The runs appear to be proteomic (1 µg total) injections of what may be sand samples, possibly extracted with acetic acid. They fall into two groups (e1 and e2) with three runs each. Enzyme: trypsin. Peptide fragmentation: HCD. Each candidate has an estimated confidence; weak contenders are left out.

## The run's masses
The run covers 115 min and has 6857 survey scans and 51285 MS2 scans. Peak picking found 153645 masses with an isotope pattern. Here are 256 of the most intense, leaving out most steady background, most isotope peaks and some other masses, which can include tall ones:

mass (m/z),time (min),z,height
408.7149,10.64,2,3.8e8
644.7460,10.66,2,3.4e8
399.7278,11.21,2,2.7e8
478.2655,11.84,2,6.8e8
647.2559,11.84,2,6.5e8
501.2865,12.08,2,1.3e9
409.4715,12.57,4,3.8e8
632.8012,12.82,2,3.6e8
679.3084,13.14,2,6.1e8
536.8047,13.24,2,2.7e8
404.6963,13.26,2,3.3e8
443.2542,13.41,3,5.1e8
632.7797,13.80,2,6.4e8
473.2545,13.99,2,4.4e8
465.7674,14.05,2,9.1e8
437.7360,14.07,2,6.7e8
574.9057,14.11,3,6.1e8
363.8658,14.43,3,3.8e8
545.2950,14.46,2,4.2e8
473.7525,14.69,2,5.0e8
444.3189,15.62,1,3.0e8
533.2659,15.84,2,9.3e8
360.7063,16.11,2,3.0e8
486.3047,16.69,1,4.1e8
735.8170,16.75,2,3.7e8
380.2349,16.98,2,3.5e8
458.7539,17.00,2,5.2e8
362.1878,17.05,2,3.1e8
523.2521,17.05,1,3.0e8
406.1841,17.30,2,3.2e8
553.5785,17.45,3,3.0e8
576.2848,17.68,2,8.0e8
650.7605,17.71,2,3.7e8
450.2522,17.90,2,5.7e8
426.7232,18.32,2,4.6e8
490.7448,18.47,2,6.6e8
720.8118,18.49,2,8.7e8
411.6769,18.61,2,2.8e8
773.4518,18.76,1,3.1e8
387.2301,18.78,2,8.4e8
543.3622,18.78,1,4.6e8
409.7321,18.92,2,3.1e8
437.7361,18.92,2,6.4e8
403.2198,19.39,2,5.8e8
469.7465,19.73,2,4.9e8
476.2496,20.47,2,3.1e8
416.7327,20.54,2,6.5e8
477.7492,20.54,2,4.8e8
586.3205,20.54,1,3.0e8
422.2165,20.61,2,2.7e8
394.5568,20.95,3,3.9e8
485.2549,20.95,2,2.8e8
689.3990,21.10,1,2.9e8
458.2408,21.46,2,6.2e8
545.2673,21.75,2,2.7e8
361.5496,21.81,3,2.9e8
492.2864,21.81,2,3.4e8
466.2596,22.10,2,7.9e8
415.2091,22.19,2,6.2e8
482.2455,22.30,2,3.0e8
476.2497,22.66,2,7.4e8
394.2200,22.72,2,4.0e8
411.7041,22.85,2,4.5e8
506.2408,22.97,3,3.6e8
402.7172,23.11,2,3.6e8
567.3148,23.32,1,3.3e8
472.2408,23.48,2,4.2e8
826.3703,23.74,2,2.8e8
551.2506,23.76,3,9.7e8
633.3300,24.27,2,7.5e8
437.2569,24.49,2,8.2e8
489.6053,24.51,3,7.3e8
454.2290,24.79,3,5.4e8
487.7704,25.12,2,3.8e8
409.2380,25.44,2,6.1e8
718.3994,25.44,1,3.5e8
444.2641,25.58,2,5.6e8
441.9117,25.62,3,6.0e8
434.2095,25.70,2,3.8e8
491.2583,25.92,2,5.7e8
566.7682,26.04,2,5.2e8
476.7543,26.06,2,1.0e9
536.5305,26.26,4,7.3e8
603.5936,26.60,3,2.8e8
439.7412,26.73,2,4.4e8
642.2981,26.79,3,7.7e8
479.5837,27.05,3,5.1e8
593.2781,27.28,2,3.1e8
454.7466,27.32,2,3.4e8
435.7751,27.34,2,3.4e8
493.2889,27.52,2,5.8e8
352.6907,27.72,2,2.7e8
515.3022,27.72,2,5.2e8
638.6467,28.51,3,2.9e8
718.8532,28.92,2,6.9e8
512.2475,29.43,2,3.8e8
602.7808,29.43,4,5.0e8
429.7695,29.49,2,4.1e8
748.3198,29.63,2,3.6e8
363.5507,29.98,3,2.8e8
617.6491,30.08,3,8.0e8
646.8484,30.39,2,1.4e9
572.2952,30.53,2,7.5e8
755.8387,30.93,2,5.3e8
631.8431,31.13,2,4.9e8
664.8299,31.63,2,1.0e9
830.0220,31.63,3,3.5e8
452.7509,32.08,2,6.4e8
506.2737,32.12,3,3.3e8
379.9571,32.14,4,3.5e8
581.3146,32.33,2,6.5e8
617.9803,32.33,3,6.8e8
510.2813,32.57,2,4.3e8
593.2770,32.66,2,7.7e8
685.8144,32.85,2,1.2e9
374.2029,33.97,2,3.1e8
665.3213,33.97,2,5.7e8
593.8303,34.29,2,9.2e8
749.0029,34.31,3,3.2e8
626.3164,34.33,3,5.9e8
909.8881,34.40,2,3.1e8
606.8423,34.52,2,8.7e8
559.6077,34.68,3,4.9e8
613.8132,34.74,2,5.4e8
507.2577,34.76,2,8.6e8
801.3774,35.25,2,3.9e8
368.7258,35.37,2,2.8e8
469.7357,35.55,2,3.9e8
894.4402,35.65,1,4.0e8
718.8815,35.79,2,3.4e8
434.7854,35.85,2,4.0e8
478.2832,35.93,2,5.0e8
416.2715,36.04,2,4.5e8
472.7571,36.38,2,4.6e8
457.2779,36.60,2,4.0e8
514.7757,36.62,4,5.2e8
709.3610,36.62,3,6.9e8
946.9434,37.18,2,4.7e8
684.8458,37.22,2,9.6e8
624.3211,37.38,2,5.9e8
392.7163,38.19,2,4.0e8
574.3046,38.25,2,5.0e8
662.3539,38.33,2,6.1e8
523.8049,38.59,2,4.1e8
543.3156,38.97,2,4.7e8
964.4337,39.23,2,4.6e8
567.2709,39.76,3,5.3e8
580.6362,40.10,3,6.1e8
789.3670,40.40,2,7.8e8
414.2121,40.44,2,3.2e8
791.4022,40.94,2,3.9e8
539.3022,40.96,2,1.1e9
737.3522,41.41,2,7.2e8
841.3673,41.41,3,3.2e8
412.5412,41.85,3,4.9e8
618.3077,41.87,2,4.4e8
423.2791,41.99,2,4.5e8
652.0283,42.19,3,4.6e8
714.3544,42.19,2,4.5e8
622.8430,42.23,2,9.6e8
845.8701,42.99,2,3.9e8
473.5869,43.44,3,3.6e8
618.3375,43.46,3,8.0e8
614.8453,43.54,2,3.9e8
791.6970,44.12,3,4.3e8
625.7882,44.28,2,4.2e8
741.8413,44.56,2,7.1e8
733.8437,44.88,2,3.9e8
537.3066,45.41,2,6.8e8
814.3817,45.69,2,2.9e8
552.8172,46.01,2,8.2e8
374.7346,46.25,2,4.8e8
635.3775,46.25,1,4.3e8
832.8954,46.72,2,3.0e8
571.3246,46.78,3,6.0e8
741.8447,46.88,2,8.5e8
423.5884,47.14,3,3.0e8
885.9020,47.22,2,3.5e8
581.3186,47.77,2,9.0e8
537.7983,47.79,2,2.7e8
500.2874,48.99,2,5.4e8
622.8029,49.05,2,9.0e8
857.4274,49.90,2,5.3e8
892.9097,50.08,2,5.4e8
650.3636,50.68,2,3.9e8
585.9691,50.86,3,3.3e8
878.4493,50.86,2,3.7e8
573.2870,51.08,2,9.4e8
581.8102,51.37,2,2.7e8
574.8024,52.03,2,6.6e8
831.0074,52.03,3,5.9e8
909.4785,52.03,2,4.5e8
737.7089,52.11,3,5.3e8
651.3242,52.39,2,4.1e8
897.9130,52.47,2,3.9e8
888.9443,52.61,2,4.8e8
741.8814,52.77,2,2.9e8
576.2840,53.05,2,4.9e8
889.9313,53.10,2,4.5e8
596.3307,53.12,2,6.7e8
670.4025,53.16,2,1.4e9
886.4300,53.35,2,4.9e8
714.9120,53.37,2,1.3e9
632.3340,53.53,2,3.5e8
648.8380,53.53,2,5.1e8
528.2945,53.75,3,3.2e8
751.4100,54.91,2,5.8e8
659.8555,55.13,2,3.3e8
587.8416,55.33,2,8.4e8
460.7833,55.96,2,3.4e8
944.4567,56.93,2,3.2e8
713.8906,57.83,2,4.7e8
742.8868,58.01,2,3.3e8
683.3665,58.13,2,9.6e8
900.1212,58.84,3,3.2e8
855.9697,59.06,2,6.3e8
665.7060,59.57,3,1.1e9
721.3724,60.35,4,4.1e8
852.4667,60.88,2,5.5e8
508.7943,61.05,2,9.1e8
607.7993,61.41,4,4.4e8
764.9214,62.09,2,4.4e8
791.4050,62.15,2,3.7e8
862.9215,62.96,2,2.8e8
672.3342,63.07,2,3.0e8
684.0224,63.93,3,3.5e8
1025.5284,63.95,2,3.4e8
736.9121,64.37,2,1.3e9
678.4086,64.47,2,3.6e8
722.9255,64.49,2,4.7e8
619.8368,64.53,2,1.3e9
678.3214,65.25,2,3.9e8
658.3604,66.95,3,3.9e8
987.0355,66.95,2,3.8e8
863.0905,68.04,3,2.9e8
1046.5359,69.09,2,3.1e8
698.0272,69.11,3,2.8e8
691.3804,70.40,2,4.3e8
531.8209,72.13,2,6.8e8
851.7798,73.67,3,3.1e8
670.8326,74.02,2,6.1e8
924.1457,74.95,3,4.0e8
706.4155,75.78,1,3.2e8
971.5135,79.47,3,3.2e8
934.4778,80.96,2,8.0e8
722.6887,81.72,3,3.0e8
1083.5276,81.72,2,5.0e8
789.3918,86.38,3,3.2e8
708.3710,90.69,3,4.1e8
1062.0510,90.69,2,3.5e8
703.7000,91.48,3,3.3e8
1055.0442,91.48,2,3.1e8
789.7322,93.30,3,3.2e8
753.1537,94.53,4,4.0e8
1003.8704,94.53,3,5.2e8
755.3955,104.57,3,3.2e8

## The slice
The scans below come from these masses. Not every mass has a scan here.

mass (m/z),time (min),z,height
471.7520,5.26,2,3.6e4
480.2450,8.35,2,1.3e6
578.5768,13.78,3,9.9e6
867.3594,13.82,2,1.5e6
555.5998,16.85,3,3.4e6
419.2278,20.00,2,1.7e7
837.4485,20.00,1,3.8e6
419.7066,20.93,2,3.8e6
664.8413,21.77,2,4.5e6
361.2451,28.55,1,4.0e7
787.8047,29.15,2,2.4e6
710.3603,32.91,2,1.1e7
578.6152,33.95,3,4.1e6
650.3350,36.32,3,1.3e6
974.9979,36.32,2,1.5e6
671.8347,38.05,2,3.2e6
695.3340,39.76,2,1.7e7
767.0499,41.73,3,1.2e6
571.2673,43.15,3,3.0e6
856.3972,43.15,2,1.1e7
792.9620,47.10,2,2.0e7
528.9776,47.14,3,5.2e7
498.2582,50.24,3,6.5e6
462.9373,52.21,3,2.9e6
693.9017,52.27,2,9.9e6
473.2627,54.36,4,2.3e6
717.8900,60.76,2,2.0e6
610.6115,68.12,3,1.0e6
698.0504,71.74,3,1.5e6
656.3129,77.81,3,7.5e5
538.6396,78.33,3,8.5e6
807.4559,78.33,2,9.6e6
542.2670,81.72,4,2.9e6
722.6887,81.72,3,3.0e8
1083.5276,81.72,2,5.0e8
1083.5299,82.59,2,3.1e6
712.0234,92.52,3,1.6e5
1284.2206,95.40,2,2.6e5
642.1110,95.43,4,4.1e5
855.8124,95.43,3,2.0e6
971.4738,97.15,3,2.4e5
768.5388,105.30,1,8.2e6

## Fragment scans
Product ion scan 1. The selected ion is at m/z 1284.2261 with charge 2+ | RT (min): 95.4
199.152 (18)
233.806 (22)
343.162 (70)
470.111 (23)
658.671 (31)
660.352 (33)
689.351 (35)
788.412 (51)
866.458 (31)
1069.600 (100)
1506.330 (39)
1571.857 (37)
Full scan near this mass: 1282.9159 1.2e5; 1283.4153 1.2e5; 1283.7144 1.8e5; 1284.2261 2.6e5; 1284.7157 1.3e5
Candidate: VNEVIGAAQLSTSLLPAIVGLAEDGK at M+2 (0.60)
Peak identities: 689.351 y7; 788.412 y8; 1069.600 y11; 343.162 b3

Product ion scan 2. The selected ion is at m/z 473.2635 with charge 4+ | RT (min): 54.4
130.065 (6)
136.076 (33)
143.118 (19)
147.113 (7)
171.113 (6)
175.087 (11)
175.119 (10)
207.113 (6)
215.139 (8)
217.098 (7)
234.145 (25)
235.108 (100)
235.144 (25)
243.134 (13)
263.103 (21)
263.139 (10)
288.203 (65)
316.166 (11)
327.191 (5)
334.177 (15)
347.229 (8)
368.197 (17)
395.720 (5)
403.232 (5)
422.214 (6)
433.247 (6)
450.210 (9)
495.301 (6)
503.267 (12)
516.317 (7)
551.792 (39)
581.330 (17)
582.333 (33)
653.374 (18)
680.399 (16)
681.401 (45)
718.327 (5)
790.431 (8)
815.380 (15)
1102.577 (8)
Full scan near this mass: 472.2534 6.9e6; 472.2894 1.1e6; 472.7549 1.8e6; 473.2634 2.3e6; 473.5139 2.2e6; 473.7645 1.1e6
Candidate: GIYVLEIPGSAHHLDLR (0.99)
Peak identities: 175.119 y1; 288.203 y2; 403.232 y3; 516.317 y4; 653.374 y5; 327.191 y5²⁺; 790.431 y6; 395.720 y6²⁺; 503.267 y9²⁺; 1102.577 y10; 551.792 y10²⁺; 368.197 y10³⁺; 171.113 b2; 334.177 b3; 433.247 b4; 316.166 b3-H2O; 143.118 a2; 215.139 internal LE-CO; 235.144 internal YV-CO; 243.134 internal LE; 263.139 internal YV; 450.210 internal PGSAH; 136.076 imm Y

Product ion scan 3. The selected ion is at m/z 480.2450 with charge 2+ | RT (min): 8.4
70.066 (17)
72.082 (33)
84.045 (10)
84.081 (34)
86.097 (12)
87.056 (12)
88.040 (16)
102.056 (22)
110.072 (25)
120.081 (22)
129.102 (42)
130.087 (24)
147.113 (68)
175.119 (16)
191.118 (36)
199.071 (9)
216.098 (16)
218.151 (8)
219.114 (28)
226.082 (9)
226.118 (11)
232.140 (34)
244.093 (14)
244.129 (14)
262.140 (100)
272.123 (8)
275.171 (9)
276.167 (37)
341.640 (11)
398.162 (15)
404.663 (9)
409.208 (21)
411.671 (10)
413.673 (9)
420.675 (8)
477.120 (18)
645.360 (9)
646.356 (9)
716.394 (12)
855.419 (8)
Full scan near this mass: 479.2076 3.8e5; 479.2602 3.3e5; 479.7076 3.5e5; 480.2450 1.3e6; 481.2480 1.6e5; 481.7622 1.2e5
Candidate: NEAAEVAQK (0.99)
Peak identities: 147.113 y1; 275.171 y2; 645.360 y6; 716.394 y7; 244.093 b2; 129.102 y1-H2O; 130.087 y1-NH3; 226.082 b2-H2O; 87.056 a1; 216.098 a2; 272.123 internal EAA; 72.082 imm V; 84.045 imm E-H2O; 84.081 imm K-NH3; 102.056 imm E

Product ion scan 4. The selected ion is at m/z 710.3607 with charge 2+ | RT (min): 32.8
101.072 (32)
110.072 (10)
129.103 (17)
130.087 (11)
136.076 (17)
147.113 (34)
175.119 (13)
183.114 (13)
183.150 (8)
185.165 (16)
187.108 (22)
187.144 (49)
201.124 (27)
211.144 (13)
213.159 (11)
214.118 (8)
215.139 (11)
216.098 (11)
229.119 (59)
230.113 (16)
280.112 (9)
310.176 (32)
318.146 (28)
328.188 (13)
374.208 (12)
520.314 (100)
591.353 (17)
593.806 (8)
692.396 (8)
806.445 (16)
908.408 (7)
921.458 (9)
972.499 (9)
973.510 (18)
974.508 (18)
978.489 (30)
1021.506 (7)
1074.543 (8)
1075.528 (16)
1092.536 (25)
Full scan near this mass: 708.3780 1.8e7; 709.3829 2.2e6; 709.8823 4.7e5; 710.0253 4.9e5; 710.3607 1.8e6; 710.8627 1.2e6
Candidate: IDVNGDNTAPLYK (0.99)
Peak identities: 147.113 y1; 310.176 y2; 520.314 y4; 591.353 y5; 692.396 y6; 806.445 y7; 978.489 y9; 1092.536 y10; 229.119 b2; 328.188 b3; 129.103 y1-H2O; 130.087 y1-NH3; 201.124 a2; 183.150 internal PL-CO; 211.144 internal PL; 214.118 internal VN; 216.098 internal NT; 374.208 internal PLY; 136.076 imm Y

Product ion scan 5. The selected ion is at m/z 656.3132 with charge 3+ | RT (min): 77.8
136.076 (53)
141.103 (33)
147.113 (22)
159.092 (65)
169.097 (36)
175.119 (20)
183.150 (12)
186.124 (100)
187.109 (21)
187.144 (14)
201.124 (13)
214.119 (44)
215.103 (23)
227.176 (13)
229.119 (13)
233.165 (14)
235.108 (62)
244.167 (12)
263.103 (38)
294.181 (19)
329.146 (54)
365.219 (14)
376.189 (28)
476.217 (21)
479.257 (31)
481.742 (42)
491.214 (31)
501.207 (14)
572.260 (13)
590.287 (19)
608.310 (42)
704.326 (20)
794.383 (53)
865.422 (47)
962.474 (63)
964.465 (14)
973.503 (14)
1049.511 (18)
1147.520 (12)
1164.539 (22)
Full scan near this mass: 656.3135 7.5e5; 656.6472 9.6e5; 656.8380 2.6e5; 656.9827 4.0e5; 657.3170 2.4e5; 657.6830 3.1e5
Candidate: NVDFLDVDSPAWENAFK (0.99)
Peak identities: 147.113 y1; 294.181 y2; 365.219 y3; 479.257 y4; 608.310 y5; 794.383 y6; 865.422 y7; 962.474 y8; 481.742 y8²⁺; 1049.511 y9; 1164.539 y10; 214.119 b2; 329.146 b3; 476.217 b4; 704.326 b6; 590.287 y5-H2O; 186.124 a2; 141.103 internal PA-CO; 169.097 internal PA; 187.109 internal VD-CO; 201.124 internal LD-CO; 215.103 internal VD; 229.119 internal LD; 235.108 internal DF-CO; 263.103 internal DF; 376.189 internal DFL; 491.214 internal DFLD; 501.207 internal AWEN; 159.092 imm W

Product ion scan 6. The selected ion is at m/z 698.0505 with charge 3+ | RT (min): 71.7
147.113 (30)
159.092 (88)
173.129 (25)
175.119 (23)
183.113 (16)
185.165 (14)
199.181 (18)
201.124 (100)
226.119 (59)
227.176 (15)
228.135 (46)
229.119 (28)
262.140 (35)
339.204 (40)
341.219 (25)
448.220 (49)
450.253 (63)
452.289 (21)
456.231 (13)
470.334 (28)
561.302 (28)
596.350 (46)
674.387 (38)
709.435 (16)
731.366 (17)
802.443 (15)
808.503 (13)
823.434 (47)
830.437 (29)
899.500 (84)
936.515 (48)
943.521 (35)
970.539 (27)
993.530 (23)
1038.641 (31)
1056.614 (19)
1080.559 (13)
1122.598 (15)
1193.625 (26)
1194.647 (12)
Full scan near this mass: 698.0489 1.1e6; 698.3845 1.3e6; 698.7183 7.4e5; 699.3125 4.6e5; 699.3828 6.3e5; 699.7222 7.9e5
Candidate: ISVLTHGDLWAPQILWDK (0.99)
Peak identities: 147.113 y1; 262.140 y2; 448.220 y3; 561.302 y4; 674.387 y5; 802.443 y6; 899.500 y7; 450.253 y7²⁺; 970.539 y8; 201.124 b2; 823.434 b8; 936.515 b9; 1122.598 b10; 1193.625 b11; 183.113 b2-H2O; 173.129 a2; 199.181 internal IL-CO; 226.119 internal PQ; 227.176 internal IL; 229.119 internal DL; 339.204 internal PQI; 452.289 internal PQIL; 159.092 imm W

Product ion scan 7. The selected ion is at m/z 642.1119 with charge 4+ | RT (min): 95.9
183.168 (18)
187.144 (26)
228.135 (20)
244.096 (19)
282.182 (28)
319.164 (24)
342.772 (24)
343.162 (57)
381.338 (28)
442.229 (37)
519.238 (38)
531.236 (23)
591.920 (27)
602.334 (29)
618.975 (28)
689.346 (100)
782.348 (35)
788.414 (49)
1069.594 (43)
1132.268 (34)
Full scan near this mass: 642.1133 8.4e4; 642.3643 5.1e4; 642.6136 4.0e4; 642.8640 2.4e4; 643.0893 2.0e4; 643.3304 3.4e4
Candidate: VNEVIGAAQLSTSLLPAIVGLAEDGK (0.90)
Peak identities: 319.164 y3; 519.238 y5; 689.346 y7; 788.414 y8; 1069.594 y11; 343.162 b3; 442.229 b4; 282.182 internal LPA

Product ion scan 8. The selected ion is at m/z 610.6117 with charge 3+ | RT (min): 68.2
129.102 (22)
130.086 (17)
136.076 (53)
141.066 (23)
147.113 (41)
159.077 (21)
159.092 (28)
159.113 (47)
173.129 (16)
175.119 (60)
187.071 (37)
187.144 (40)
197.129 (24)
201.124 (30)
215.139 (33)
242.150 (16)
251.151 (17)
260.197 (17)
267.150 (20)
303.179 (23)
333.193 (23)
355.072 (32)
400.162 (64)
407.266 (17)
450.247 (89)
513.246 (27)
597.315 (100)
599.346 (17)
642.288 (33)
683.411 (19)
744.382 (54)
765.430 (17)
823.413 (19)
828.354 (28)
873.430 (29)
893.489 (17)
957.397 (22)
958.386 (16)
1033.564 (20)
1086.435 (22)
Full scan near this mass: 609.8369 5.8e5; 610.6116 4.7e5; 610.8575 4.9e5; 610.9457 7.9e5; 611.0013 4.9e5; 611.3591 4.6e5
Candidate: DFHLEEGEEFFFQR (0.99)
Peak identities: 175.119 y1; 303.179 y2; 450.247 y3; 597.315 y4; 744.382 y5; 873.430 y6; 400.162 b3; 513.246 b4; 642.288 b5; 828.354 b7; 957.397 b8; 1086.435 b9; 159.077 internal EG-CO; 187.071 internal EG; 251.151 internal HL

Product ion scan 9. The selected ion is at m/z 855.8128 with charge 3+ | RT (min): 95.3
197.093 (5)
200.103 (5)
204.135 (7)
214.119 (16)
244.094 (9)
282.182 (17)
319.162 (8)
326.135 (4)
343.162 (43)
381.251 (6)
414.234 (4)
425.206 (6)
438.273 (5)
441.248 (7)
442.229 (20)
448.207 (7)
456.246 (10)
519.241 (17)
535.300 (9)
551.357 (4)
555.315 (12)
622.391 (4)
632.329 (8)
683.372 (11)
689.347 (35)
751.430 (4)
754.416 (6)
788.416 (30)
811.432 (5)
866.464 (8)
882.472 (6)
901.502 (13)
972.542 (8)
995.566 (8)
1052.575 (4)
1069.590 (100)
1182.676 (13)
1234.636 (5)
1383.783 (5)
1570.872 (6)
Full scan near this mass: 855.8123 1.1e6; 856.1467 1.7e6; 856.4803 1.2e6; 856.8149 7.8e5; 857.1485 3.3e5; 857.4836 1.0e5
The same neutral mass as scan 7, in a different charge state. The peaks in common include that scan's b3, b4, y3, y5, y7, y8 and y11.
Candidate: VNEVIGAAQLSTSLLPAIVGLAEDGK (0.99)
Peak identities: 204.135 y2; 319.162 y3; 448.207 y4; 519.241 y5; 632.329 y6; 689.347 y7; 788.416 y8; 901.502 y9; 972.542 y10; 1069.590 y11; 535.300 y11²⁺; 1182.676 y12; 1570.872 y16; 214.119 b2; 343.162 b3; 442.229 b4; 555.315 b5; 683.372 b7; 754.416 b8; 882.472 b9; 1052.575 y11-NH3; 197.093 b2-NH3; 326.135 b3-NH3; 425.206 b4-NH3; 414.234 a4; 200.103 internal AQ; 244.094 internal NE; 282.182 internal LPA; 381.251 internal PAIV; 438.273 internal PAIVG; 456.246 internal NEVI; 551.357 internal PAIVGL

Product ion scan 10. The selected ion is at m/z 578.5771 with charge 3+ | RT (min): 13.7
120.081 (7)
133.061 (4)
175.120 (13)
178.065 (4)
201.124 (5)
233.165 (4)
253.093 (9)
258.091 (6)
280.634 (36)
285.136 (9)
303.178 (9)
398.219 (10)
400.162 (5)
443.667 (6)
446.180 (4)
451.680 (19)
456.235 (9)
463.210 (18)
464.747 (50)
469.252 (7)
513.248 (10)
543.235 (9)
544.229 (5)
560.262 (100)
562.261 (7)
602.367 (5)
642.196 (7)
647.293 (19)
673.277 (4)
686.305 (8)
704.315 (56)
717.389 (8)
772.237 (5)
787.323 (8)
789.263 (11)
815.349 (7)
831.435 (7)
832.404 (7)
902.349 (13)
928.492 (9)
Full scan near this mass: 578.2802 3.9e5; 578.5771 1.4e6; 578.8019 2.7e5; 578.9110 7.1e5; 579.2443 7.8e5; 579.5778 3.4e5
Candidate: IFHDC(cam)NDQGSPC(cam)QR (0.99)
Peak identities: 175.120 y1; 303.178 y2; 463.210 y3; 560.262 y4; 280.634 y4²⁺; 647.293 y5; 704.315 y6; 398.219 b3; 513.248 b4; 673.277 b5; 787.323 b6; 902.349 b7; 451.680 b7²⁺; 446.180 y3-NH3; 543.235 y4-NH3; 686.305 y6-H2O; 815.349 y7-NH3; 233.165 a2; 253.093 internal HD; 258.091 internal PC(cam); 285.136 internal FH; 400.162 internal FHD; 120.081 imm F

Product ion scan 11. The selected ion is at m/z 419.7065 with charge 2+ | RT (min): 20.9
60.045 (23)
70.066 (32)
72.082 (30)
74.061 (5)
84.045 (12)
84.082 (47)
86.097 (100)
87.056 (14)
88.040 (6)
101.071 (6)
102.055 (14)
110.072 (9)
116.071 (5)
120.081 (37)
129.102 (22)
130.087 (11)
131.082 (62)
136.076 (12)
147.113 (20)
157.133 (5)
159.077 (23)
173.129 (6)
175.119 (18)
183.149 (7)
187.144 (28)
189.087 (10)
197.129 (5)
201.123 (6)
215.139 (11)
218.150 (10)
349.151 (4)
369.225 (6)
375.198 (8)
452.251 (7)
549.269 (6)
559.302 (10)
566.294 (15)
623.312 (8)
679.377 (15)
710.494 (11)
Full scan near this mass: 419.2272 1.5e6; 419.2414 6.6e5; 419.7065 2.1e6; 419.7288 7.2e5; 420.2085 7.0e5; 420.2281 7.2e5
Candidate: SGFGVSER (0.40) / TLYGNDR (0.05)
Another sequence also explains some of the peaks.
Peak identities, assuming the first: 175.119 y1; 349.151 b4; 60.045 a1; 72.082 imm V; 84.045 imm E-H2O; 102.055 imm E; 120.081 imm F

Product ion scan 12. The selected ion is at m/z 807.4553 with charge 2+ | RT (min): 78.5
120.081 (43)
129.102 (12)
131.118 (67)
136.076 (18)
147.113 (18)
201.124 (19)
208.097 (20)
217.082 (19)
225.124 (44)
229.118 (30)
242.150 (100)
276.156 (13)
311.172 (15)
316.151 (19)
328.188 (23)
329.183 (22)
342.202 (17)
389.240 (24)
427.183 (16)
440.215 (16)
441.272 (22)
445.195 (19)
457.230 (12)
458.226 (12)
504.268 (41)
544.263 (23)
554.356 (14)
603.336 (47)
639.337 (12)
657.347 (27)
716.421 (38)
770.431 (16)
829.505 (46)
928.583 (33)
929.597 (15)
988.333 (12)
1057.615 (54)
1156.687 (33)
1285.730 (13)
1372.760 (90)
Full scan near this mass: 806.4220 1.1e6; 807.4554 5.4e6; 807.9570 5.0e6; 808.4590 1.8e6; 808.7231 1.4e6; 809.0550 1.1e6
Candidate: LQSEVEVLIVDLEK (0.99)
Peak identities: 147.113 y1; 276.156 y2; 389.240 y3; 504.268 y4; 603.336 y5; 716.421 y6; 829.505 y7; 928.583 y8; 1057.615 y9; 1156.687 y10; 1285.730 y11; 1372.760 y12; 242.150 b2; 329.183 b3; 458.226 b4; 129.102 y1-H2O; 225.124 b2-NH3; 311.172 b3-H2O; 440.215 b4-H2O; 201.124 internal EV-CO; 217.082 internal SE; 229.118 internal EV; 316.151 internal SEV; 328.188 internal VEV; 342.202 internal EVL; 441.272 internal VEVL; 445.195 internal SEVE; 457.230 internal EVEV

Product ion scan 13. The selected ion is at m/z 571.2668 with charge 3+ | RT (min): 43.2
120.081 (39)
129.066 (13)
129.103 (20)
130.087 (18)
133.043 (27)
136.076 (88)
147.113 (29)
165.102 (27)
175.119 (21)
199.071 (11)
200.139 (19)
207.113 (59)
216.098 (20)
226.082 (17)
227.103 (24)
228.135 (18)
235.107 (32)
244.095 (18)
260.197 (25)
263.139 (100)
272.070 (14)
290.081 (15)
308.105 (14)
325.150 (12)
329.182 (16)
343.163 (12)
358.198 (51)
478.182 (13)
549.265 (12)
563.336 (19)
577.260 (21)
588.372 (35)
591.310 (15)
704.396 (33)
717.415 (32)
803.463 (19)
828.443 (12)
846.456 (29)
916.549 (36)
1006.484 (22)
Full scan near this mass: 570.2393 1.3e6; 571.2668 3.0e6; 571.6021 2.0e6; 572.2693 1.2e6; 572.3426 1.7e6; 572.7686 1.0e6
Candidate: AYENVEC(cam)EETNLLK (0.99)
Peak identities: 147.113 y1; 260.197 y2; 588.372 y5; 717.415 y6; 846.456 y7; 1006.484 y8; 235.107 b2; 577.260 b5; 129.103 y1-H2O; 130.087 y1-NH3; 828.443 y7-H2O; 207.113 a2; 549.265 a5; 325.150 internal ENV-H2O; 329.182 internal TNL; 343.163 internal ENV; 133.043 imm C(cam); 136.076 imm Y

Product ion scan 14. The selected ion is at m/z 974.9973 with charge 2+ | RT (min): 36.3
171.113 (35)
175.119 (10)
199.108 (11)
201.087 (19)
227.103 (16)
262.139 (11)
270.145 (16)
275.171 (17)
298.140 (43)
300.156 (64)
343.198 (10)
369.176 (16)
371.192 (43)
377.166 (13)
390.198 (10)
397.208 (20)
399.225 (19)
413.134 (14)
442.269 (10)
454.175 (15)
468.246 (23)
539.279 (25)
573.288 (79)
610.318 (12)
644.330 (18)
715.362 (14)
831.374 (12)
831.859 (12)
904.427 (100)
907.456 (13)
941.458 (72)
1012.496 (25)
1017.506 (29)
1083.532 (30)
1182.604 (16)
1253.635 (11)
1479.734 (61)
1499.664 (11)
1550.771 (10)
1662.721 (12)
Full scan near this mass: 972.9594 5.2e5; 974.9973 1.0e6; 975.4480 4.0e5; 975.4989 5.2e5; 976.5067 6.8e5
Candidate: VAEVAPEAVAAPEAAPVDDK (0.99)
Peak identities: 262.139 y2; 377.166 y3; 573.288 y5; 644.330 y6; 715.362 y7; 941.458 y9; 1012.496 y10; 1083.532 y11; 1182.604 y12; 1253.635 y13; 1479.734 y15; 1550.771 y16; 171.113 b2; 300.156 b3; 399.225 b4; 199.108 internal PE-CO; 201.087 internal AE; 227.103 internal PE; 298.140 internal APE; 369.176 internal APEA; 371.192 internal AEVA; 397.208 internal EVAP; 468.246 internal PEAVA; 539.279 internal PEAVAA

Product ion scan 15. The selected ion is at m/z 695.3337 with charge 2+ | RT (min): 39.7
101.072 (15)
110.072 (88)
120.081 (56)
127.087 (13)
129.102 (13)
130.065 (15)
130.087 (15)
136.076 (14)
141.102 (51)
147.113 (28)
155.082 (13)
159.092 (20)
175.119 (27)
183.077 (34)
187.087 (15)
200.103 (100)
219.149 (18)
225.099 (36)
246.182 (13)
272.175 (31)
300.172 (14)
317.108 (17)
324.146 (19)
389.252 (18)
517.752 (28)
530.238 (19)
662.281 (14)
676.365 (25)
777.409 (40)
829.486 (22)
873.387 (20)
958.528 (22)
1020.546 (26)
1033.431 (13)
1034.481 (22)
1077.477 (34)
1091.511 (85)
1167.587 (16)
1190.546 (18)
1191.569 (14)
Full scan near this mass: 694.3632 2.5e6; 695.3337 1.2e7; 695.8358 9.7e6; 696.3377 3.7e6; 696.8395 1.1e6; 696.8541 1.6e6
Candidate: AQIGFSQQHMDK (0.90)
Peak identities: 147.113 y1; 530.238 y4; 873.387 y7; 1077.477 y9; 200.103 b2; 129.102 y1-H2O; 130.087 y1-NH3; 183.077 b2-NH3; 101.072 imm Q; 110.072 imm H; 120.081 imm F

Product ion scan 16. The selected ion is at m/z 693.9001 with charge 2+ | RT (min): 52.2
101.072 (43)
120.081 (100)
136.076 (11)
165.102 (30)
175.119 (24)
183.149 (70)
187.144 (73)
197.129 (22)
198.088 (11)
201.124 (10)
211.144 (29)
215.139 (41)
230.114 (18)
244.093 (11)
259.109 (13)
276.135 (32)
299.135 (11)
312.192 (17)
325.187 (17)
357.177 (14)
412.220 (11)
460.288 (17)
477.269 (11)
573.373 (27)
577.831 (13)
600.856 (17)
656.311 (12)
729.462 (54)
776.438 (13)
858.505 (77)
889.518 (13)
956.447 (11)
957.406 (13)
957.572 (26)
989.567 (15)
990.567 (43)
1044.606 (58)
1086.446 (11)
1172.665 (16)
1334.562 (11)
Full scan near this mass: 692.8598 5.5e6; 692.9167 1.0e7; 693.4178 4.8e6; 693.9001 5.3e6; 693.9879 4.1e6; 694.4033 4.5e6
Candidate: ITQSVEGVLSVVR (0.99)
Peak identities: 175.119 y1; 460.288 y4; 573.373 y5; 729.462 y7; 858.505 y8; 957.572 y9; 1044.606 y10; 1172.665 y11; 215.139 b2; 577.831 y11-H2O²⁺; 197.129 b2-H2O; 325.187 b3-H2O; 412.220 b4-H2O; 187.144 a2; 201.124 internal LS; 230.114 internal TQ; 101.072 imm Q

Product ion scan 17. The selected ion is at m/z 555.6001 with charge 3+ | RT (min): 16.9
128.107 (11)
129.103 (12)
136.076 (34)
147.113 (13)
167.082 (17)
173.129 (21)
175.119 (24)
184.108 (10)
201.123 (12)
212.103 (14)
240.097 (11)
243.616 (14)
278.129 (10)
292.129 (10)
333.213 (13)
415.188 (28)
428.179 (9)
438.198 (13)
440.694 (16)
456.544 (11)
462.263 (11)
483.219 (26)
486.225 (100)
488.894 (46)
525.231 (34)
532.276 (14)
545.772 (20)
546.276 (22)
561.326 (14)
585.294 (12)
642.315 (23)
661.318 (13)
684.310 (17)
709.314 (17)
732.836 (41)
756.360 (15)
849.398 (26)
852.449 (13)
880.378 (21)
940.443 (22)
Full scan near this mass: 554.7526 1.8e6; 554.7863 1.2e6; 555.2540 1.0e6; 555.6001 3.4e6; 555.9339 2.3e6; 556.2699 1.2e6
Candidate: VTPPNESPSNGVAHCR (0.99)
Peak identities: 175.119 y1; 278.129 y2; 415.188 y3; 486.225 y4; 243.616 y4²⁺; 585.294 y5; 642.315 y6; 756.360 y7; 940.443 y9; 684.310 y13²⁺; 456.544 y13³⁺; 732.836 y14²⁺; 488.894 y14³⁺; 201.123 b2; 173.129 a2; 184.108 internal PN-CO; 212.103 internal PN; 428.179 internal PNES; 438.198 internal PPNE; 525.231 internal PPNES

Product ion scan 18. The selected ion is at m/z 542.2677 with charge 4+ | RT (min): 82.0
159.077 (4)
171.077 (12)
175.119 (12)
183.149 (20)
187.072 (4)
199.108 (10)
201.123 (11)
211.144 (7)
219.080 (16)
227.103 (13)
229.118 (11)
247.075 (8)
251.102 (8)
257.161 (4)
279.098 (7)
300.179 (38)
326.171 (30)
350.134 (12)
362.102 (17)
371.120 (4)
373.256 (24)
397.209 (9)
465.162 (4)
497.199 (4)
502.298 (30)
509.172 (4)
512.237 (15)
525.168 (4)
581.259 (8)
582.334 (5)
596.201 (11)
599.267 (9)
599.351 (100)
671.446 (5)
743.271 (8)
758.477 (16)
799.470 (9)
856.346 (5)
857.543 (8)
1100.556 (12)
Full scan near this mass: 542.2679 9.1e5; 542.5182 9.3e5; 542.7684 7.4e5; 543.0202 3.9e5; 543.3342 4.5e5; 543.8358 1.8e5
Candidate: DMDYAFLPIDADSIPEVVR (0.99)
Peak identities: 175.119 y1; 373.256 y3; 502.298 y4; 599.351 y5; 300.179 y5²⁺; 799.470 y7; 1100.556 y10; 247.075 b2; 362.102 b3; 525.168 b4; 596.201 b5; 743.271 b6; 257.161 y2-NH3; 219.080 a2; 159.077 internal DA-CO; 183.149 internal LP-CO; 187.072 internal DA; 199.108 internal PE-CO; 201.123 internal SI; 211.144 internal LP; 227.103 internal PE; 229.118 internal ID; 251.102 internal DY-CO; 279.098 internal DY; 326.171 internal PID; 350.134 internal DYA; 397.209 internal PIDA; 497.199 internal DYAF; 512.237 internal PIDAD; 599.267 internal PIDADS

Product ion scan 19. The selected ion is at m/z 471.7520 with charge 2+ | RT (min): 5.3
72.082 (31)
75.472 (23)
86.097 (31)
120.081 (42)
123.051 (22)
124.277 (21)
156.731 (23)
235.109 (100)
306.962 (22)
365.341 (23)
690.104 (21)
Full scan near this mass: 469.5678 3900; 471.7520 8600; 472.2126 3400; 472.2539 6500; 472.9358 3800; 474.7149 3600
Candidate: SFLDGIYK (0.60)
Peak identities: 235.109 b2; 86.097 imm L/I; 120.081 imm F

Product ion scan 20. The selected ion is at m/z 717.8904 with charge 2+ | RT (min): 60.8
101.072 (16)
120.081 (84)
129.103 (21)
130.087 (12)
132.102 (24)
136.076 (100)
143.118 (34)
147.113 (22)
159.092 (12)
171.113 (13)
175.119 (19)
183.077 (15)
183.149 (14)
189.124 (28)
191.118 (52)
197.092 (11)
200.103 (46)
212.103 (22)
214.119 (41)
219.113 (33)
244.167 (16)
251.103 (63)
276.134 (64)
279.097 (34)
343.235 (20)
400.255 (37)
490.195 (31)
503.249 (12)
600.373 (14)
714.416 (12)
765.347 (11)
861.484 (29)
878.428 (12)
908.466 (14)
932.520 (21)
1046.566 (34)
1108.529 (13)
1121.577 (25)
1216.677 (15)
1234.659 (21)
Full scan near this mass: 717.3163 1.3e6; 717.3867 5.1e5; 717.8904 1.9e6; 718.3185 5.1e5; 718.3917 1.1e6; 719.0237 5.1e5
Candidate: AFGLNAFNSLGPVK (0.99)
Peak identities: 147.113 y1; 343.235 y3; 400.255 y4; 600.373 y6; 714.416 y7; 861.484 y8; 932.520 y9; 1046.566 y10; 1216.677 y12; 219.113 b2; 276.134 b3; 129.103 y1-H2O; 130.087 y1-NH3; 191.118 a2; 143.118 internal GL-CO; 171.113 internal GL; 120.081 imm F

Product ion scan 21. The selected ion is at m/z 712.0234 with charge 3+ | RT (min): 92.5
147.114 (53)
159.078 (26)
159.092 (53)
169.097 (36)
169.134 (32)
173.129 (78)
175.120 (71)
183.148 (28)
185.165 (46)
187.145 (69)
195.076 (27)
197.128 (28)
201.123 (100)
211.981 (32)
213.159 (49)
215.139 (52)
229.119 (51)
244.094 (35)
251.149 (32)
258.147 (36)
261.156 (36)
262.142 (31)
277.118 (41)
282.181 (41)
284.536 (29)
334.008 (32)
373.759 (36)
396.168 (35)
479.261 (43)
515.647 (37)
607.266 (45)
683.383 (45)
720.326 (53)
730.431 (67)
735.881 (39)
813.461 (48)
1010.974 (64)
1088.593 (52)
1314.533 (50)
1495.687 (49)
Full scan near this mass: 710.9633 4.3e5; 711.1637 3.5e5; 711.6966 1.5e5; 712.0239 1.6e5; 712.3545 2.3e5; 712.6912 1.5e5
Candidate: no peptide assigned

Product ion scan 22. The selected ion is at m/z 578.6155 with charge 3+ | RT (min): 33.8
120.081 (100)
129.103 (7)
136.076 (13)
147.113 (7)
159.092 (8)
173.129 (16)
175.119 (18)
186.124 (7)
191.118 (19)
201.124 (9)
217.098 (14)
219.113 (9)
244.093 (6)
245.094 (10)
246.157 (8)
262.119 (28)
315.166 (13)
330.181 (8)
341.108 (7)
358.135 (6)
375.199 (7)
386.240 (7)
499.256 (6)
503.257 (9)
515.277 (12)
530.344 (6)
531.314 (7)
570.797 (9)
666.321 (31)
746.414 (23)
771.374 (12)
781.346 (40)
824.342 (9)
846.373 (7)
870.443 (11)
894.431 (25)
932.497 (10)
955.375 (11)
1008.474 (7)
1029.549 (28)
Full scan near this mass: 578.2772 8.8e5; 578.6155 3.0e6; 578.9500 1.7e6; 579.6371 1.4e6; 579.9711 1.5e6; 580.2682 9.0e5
Candidate: FAENDQPWSENIKR (0.90)
Peak identities: 175.119 y1; 530.344 y4; 746.414 y6; 932.497 y7; 1029.549 y8; 515.277 y8²⁺; 219.113 b2; 570.797 y9-NH3²⁺; 191.118 a2; 244.093 internal EN; 358.135 internal NDQ; 120.081 imm F; 159.092 imm W

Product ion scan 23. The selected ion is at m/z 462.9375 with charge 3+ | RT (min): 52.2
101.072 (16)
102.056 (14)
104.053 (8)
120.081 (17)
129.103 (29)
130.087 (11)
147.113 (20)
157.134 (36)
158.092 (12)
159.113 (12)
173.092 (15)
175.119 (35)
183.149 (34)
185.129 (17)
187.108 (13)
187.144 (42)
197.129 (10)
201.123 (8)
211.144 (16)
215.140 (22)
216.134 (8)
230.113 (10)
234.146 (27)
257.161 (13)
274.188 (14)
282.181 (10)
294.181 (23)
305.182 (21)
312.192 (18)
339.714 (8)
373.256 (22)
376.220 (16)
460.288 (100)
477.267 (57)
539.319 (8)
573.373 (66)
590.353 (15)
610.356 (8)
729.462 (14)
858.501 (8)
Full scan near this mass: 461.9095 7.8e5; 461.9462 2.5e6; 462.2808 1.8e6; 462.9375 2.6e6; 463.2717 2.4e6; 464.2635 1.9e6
The same neutral mass as scan 16, in a different charge state and at about the same time. Recurring here: scan 16's b2, y1, y4, y5, y7 and y8.
Candidate: ITQSVEGVLSVVR (0.99)
Peak identities: 175.119 y1; 274.188 y2; 373.256 y3; 460.288 y4; 573.373 y5; 729.462 y7; 858.501 y8; 215.140 b2; 158.092 y1-NH3; 257.161 y2-NH3; 197.129 b2-H2O; 187.144 a2; 159.113 internal SV-CO; 187.108 internal SV; 201.123 internal LS; 230.113 internal TQ; 101.072 imm Q; 102.056 imm E

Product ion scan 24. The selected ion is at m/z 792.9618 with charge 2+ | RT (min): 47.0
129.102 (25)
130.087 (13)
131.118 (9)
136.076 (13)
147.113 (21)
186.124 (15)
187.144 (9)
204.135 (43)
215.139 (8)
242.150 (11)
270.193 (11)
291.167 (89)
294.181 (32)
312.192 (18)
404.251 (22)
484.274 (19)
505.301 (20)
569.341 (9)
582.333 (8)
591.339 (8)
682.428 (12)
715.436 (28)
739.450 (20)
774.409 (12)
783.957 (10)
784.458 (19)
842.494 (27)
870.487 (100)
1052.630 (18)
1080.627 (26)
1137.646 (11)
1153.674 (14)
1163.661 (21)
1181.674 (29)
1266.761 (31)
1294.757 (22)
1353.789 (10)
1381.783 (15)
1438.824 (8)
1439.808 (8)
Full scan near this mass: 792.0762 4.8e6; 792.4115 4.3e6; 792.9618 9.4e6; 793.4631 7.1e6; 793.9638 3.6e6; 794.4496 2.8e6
Candidate: RIPTTIGMPLTISGK (0.99)
Peak identities: 147.113 y1; 204.135 y2; 291.167 y3; 404.251 y4; 505.301 y5; 715.436 y7; 270.193 b2; 569.341 b5; 682.428 b6; 739.450 b7; 870.487 b8; 484.274 b9²⁺; 1080.627 b10; 1181.674 b11; 591.339 b11²⁺; 1294.757 b12; 1381.783 b13; 1438.824 b14; 129.102 y1-H2O; 130.087 y1-NH3; 186.124 y2-H2O; 1163.661 b11-H2O; 582.333 b11-H2O²⁺; 842.494 a8; 1052.630 a10; 1153.674 a11; 1266.761 a12; 1353.789 a13; 783.957 p-H2O²⁺; 187.144 internal TI-CO; 215.139 internal TI; 294.181 internal IPT-H2O; 312.192 internal IPT; 784.458 p-H2O²⁺+i

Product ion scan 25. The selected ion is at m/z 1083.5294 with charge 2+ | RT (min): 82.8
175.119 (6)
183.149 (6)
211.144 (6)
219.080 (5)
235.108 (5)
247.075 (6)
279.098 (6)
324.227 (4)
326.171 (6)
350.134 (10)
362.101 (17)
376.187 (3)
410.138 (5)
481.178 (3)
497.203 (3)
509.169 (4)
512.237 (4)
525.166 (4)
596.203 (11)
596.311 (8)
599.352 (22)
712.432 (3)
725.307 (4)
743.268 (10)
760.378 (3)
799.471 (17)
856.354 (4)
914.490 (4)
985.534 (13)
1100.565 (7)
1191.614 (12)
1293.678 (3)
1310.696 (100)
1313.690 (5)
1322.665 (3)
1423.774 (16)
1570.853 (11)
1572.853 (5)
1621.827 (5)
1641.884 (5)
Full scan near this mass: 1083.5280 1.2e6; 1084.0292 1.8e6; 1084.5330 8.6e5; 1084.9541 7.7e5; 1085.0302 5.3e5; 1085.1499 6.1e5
The same neutral mass as scan 18, in a different charge state. Shared peaks include that scan's b3, b4, b5, b6, y1, y5, y7 and y10.
Candidate: DMDYAFLPIDADSIPEVVR (0.99)
Peak identities: 175.119 y1; 599.352 y5; 712.432 y6; 799.471 y7; 914.490 y8; 985.534 y9; 1100.565 y10; 1310.696 y12; 1423.774 y13; 1570.853 y14; 1641.884 y15; 247.075 b2; 362.101 b3; 525.166 b4; 596.203 b5; 743.268 b6; 856.354 b7; 1293.678 y12-NH3; 219.080 a2; 183.149 internal LP-CO; 211.144 internal LP; 235.108 internal YA; 279.098 internal DY; 324.227 internal LPI; 326.171 internal PID; 350.134 internal DYA; 410.138 internal MDY; 481.178 internal MDYA; 497.203 internal DYAF; 512.237 internal PIDAD

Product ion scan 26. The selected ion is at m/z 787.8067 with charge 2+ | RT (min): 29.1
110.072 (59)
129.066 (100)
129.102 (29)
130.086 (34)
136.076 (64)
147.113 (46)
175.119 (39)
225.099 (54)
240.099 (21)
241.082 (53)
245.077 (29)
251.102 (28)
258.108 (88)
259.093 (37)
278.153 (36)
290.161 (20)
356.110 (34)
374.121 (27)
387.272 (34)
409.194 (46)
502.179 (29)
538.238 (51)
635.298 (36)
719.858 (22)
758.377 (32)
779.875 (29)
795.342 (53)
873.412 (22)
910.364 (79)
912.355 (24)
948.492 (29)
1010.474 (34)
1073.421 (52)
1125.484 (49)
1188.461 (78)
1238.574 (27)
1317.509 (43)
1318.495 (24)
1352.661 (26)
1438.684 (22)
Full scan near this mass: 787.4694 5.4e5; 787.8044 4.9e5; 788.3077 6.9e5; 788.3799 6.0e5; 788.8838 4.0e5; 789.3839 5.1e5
Candidate: GAEEDYDEQEMMK (0.99)
Peak identities: 147.113 y1; 278.153 y2; 409.194 y3; 538.238 y4; 795.342 y6; 910.364 y7; 1073.421 y8; 1188.461 y9; 1317.509 y10; 129.066 b2; 258.108 b3; 502.179 b5; 129.102 y1-H2O; 130.086 y1-NH3; 240.099 b3-H2O; 241.082 internal EE-H2O; 245.077 internal ED; 259.093 internal EE; 356.110 internal EED-H2O; 374.121 internal EED; 136.076 imm Y

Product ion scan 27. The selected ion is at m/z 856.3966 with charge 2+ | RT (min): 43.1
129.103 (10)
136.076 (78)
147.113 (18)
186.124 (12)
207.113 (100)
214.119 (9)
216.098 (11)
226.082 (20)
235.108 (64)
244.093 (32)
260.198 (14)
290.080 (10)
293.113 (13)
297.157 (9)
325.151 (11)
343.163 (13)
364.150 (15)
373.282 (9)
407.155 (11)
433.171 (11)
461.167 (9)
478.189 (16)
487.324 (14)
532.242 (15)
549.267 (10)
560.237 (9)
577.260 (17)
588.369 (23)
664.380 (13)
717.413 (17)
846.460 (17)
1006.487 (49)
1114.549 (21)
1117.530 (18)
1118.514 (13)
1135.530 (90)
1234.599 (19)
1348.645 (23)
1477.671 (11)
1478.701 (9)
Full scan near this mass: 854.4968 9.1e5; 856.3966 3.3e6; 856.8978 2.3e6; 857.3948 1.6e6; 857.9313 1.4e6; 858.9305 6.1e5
Same neutral mass as scan 13, at another charge and at about the same time. Recurring here: scan 13's b2, b5, y1, y2, y5, y6, y7 and y8.
Candidate: AYENVEC(cam)EETNLLK (0.99)
Peak identities: 147.113 y1; 260.198 y2; 373.282 y3; 487.324 y4; 588.369 y5; 717.413 y6; 846.460 y7; 1006.487 y8; 1135.530 y9; 1234.599 y10; 1348.645 y11; 1477.671 y12; 235.108 b2; 364.150 b3; 478.189 b4; 577.260 b5; 129.103 y1-H2O; 1117.530 y9-H2O; 1118.514 y9-NH3; 461.167 b4-NH3; 560.237 b5-NH3; 207.113 a2; 549.267 a5; 186.124 internal NV-CO; 214.119 internal NV; 216.098 internal TN; 226.082 internal EN-H2O; 244.093 internal EN; 290.080 internal EC(cam); 293.113 internal YE; 325.151 internal ENV-H2O; 343.163 internal ENV; 407.155 internal YEN; 136.076 imm Y

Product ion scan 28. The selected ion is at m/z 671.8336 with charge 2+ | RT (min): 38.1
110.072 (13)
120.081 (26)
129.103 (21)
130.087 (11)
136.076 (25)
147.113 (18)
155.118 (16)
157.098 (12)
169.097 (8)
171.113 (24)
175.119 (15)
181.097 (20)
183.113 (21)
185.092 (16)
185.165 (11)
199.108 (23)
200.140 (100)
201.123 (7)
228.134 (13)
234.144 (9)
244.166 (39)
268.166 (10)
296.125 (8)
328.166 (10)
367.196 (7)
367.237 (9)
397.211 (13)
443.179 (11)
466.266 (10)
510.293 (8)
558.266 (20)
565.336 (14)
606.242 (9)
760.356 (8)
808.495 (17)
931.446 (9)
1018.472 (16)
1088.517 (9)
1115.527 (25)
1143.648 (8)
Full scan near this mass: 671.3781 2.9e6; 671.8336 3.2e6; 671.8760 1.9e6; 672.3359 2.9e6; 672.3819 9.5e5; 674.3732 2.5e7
Candidate: NLPSEEYLYSK (0.99)
Peak identities: 147.113 y1; 234.144 y2; 397.211 y3; 510.293 y4; 931.446 y7; 1018.472 y8; 1115.527 y9; 558.266 y9²⁺; 228.134 b2; 129.103 y1-H2O; 130.087 y1-NH3; 200.140 a2; 443.179 internal PSEE; 606.242 internal PSEEY; 136.076 imm Y

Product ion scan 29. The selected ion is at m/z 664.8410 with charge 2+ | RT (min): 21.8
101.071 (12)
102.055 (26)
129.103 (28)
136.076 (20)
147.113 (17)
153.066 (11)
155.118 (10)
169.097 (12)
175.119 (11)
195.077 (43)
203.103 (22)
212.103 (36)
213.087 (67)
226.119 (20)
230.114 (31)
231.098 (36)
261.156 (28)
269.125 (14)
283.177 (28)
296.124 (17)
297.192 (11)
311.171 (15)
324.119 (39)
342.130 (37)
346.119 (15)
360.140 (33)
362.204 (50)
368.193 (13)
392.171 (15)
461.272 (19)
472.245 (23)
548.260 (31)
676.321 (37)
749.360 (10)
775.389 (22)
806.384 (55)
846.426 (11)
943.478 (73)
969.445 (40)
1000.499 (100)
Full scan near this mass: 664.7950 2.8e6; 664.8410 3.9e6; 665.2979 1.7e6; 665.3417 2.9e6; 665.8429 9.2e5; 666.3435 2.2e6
Candidate: AGTVGPAVQGVGC(cam)R (0.99)
Peak identities: 175.119 y1; 392.171 y3; 548.260 y5; 676.321 y6; 775.389 y7; 846.426 y8; 943.478 y9; 472.245 y9²⁺; 1000.499 y10; 230.114 b3; 212.103 b3-H2O; 311.171 b4-H2O; 368.193 b5-H2O; 101.071 a2; 226.119 internal GPA

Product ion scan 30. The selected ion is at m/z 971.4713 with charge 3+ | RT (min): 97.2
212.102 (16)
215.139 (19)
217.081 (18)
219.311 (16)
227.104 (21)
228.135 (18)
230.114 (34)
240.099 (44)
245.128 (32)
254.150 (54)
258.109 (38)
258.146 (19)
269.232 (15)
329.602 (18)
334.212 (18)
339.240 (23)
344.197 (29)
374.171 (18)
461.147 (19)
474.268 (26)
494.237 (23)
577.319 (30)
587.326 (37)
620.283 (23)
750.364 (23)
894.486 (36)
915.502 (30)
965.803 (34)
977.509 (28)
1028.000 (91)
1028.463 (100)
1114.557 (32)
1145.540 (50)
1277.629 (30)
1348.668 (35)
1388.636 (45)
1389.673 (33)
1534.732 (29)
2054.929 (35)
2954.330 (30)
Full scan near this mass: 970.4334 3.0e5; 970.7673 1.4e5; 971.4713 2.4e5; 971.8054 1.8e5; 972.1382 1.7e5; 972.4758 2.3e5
Candidate: QEPVGISFPEFFDAAYHQVFEVAER (0.90)
Peak identities: 474.268 y4; 977.509 y8; 1114.557 y9; 1277.629 y10; 1348.668 y11; 1534.732 y13; 1028.000 y17²⁺; 258.109 b2; 240.099 b2-H2O; 230.114 a2; 965.803 p-NH3³⁺; 254.150 internal PVG; 258.146 internal GIS; 374.171 internal FPE

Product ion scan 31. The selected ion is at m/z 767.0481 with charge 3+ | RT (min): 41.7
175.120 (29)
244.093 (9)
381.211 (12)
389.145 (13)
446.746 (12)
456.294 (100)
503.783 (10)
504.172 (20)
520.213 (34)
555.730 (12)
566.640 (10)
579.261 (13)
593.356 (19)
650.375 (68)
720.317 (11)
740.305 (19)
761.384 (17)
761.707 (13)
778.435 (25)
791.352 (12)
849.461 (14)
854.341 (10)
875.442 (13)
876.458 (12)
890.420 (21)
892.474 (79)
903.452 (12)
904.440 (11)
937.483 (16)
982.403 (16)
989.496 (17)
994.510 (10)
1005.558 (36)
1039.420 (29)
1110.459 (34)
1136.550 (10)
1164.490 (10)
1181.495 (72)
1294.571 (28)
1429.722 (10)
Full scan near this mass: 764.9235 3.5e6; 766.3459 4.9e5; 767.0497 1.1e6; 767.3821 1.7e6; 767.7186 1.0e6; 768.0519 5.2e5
Candidate: (pyro)-QYNDVHNQGAALLNQGHPAIR (0.99)
Peak identities: 175.120 y1; 456.294 y4; 593.356 y5; 650.375 y6; 778.435 y7; 892.474 y8; 446.746 y8²⁺; 1005.558 y9; 389.145 b3; 504.172 b4; 740.305 b6; 854.341 b7; 982.403 b8; 1039.420 b9; 520.213 b9²⁺; 1110.459 b10; 555.730 b10²⁺; 1181.495 b11; 1294.571 b12; 381.211 y7-NH3²⁺; 875.442 y8-NH3; 1164.490 b11-NH3; 761.384 p-NH3³⁺

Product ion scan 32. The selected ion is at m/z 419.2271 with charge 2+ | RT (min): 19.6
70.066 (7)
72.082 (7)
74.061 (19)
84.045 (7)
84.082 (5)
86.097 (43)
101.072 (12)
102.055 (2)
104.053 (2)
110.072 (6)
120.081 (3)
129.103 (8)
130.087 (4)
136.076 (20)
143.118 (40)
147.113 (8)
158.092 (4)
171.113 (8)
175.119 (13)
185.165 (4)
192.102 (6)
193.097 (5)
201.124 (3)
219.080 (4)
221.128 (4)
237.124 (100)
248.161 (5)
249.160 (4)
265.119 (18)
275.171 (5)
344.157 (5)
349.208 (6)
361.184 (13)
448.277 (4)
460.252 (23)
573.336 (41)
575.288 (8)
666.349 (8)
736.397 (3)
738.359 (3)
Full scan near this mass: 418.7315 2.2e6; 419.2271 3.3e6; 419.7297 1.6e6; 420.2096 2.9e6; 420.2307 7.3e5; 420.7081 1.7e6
Candidate: TYLVGER (0.99)
Peak identities: 175.119 y1; 361.184 y3; 460.252 y4; 573.336 y5; 736.397 y6; 265.119 b2; 158.092 y1-NH3; 344.157 y3-NH3; 74.061 a1; 237.124 a2; 72.082 imm V; 84.045 imm E-H2O; 86.097 imm L/I; 102.055 imm E; 136.076 imm Y

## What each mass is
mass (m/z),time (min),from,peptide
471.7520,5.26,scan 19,SFLDGIYK (uncertain)
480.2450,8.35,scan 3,NEAAEVAQK
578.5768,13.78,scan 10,IFHDC(cam)NDQGSPC(cam)QR
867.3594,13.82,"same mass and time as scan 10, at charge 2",IFHDC(cam)NDQGSPC(cam)QR
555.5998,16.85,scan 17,VTPPNESPSNGVAHCR
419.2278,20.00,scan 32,TYLVGER
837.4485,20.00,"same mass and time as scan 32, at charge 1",TYLVGER
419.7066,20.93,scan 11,SGFGVSER (only a guess)
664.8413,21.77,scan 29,AGTVGPAVQGVGC(cam)R
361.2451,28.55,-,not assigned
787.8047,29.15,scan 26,GAEEDYDEQEMMK
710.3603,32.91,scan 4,IDVNGDNTAPLYK
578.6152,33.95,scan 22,FAENDQPWSENIKR
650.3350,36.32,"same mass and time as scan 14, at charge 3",VAEVAPEAVAAPEAAPVDDK
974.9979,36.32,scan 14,VAEVAPEAVAAPEAAPVDDK
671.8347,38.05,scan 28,NLPSEEYLYSK
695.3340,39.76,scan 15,AQIGFSQQHMDK
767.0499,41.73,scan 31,(pyro)-QYNDVHNQGAALLNQGHPAIR
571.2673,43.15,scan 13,AYENVEC(cam)EETNLLK
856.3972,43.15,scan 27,AYENVEC(cam)EETNLLK
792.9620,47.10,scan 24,RIPTTIGMPLTISGK
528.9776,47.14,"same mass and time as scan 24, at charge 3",RIPTTIGMPLTISGK
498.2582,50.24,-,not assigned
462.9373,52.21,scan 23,ITQSVEGVLSVVR
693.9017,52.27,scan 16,ITQSVEGVLSVVR
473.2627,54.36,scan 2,GIYVLEIPGSAHHLDLR
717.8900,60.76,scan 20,AFGLNAFNSLGPVK
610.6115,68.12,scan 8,DFHLEEGEEFFFQR
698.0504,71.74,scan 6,ISVLTHGDLWAPQILWDK
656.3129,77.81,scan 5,NVDFLDVDSPAWENAFK
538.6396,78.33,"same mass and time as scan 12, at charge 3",LQSEVEVLIVDLEK
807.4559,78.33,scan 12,LQSEVEVLIVDLEK
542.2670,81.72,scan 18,DMDYAFLPIDADSIPEVVR
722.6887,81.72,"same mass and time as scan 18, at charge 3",DMDYAFLPIDADSIPEVVR
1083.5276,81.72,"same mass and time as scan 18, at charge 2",DMDYAFLPIDADSIPEVVR
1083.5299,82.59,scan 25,DMDYAFLPIDADSIPEVVR
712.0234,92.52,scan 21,not assigned
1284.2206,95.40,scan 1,VNEVIGAAQLSTSLLPAIVGLAEDGK at M+2 (uncertain)
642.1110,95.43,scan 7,VNEVIGAAQLSTSLLPAIVGLAEDGK
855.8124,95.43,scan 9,VNEVIGAAQLSTSLLPAIVGLAEDGK
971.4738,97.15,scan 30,QEPVGISFPEFFDAAYHQVFEVAER
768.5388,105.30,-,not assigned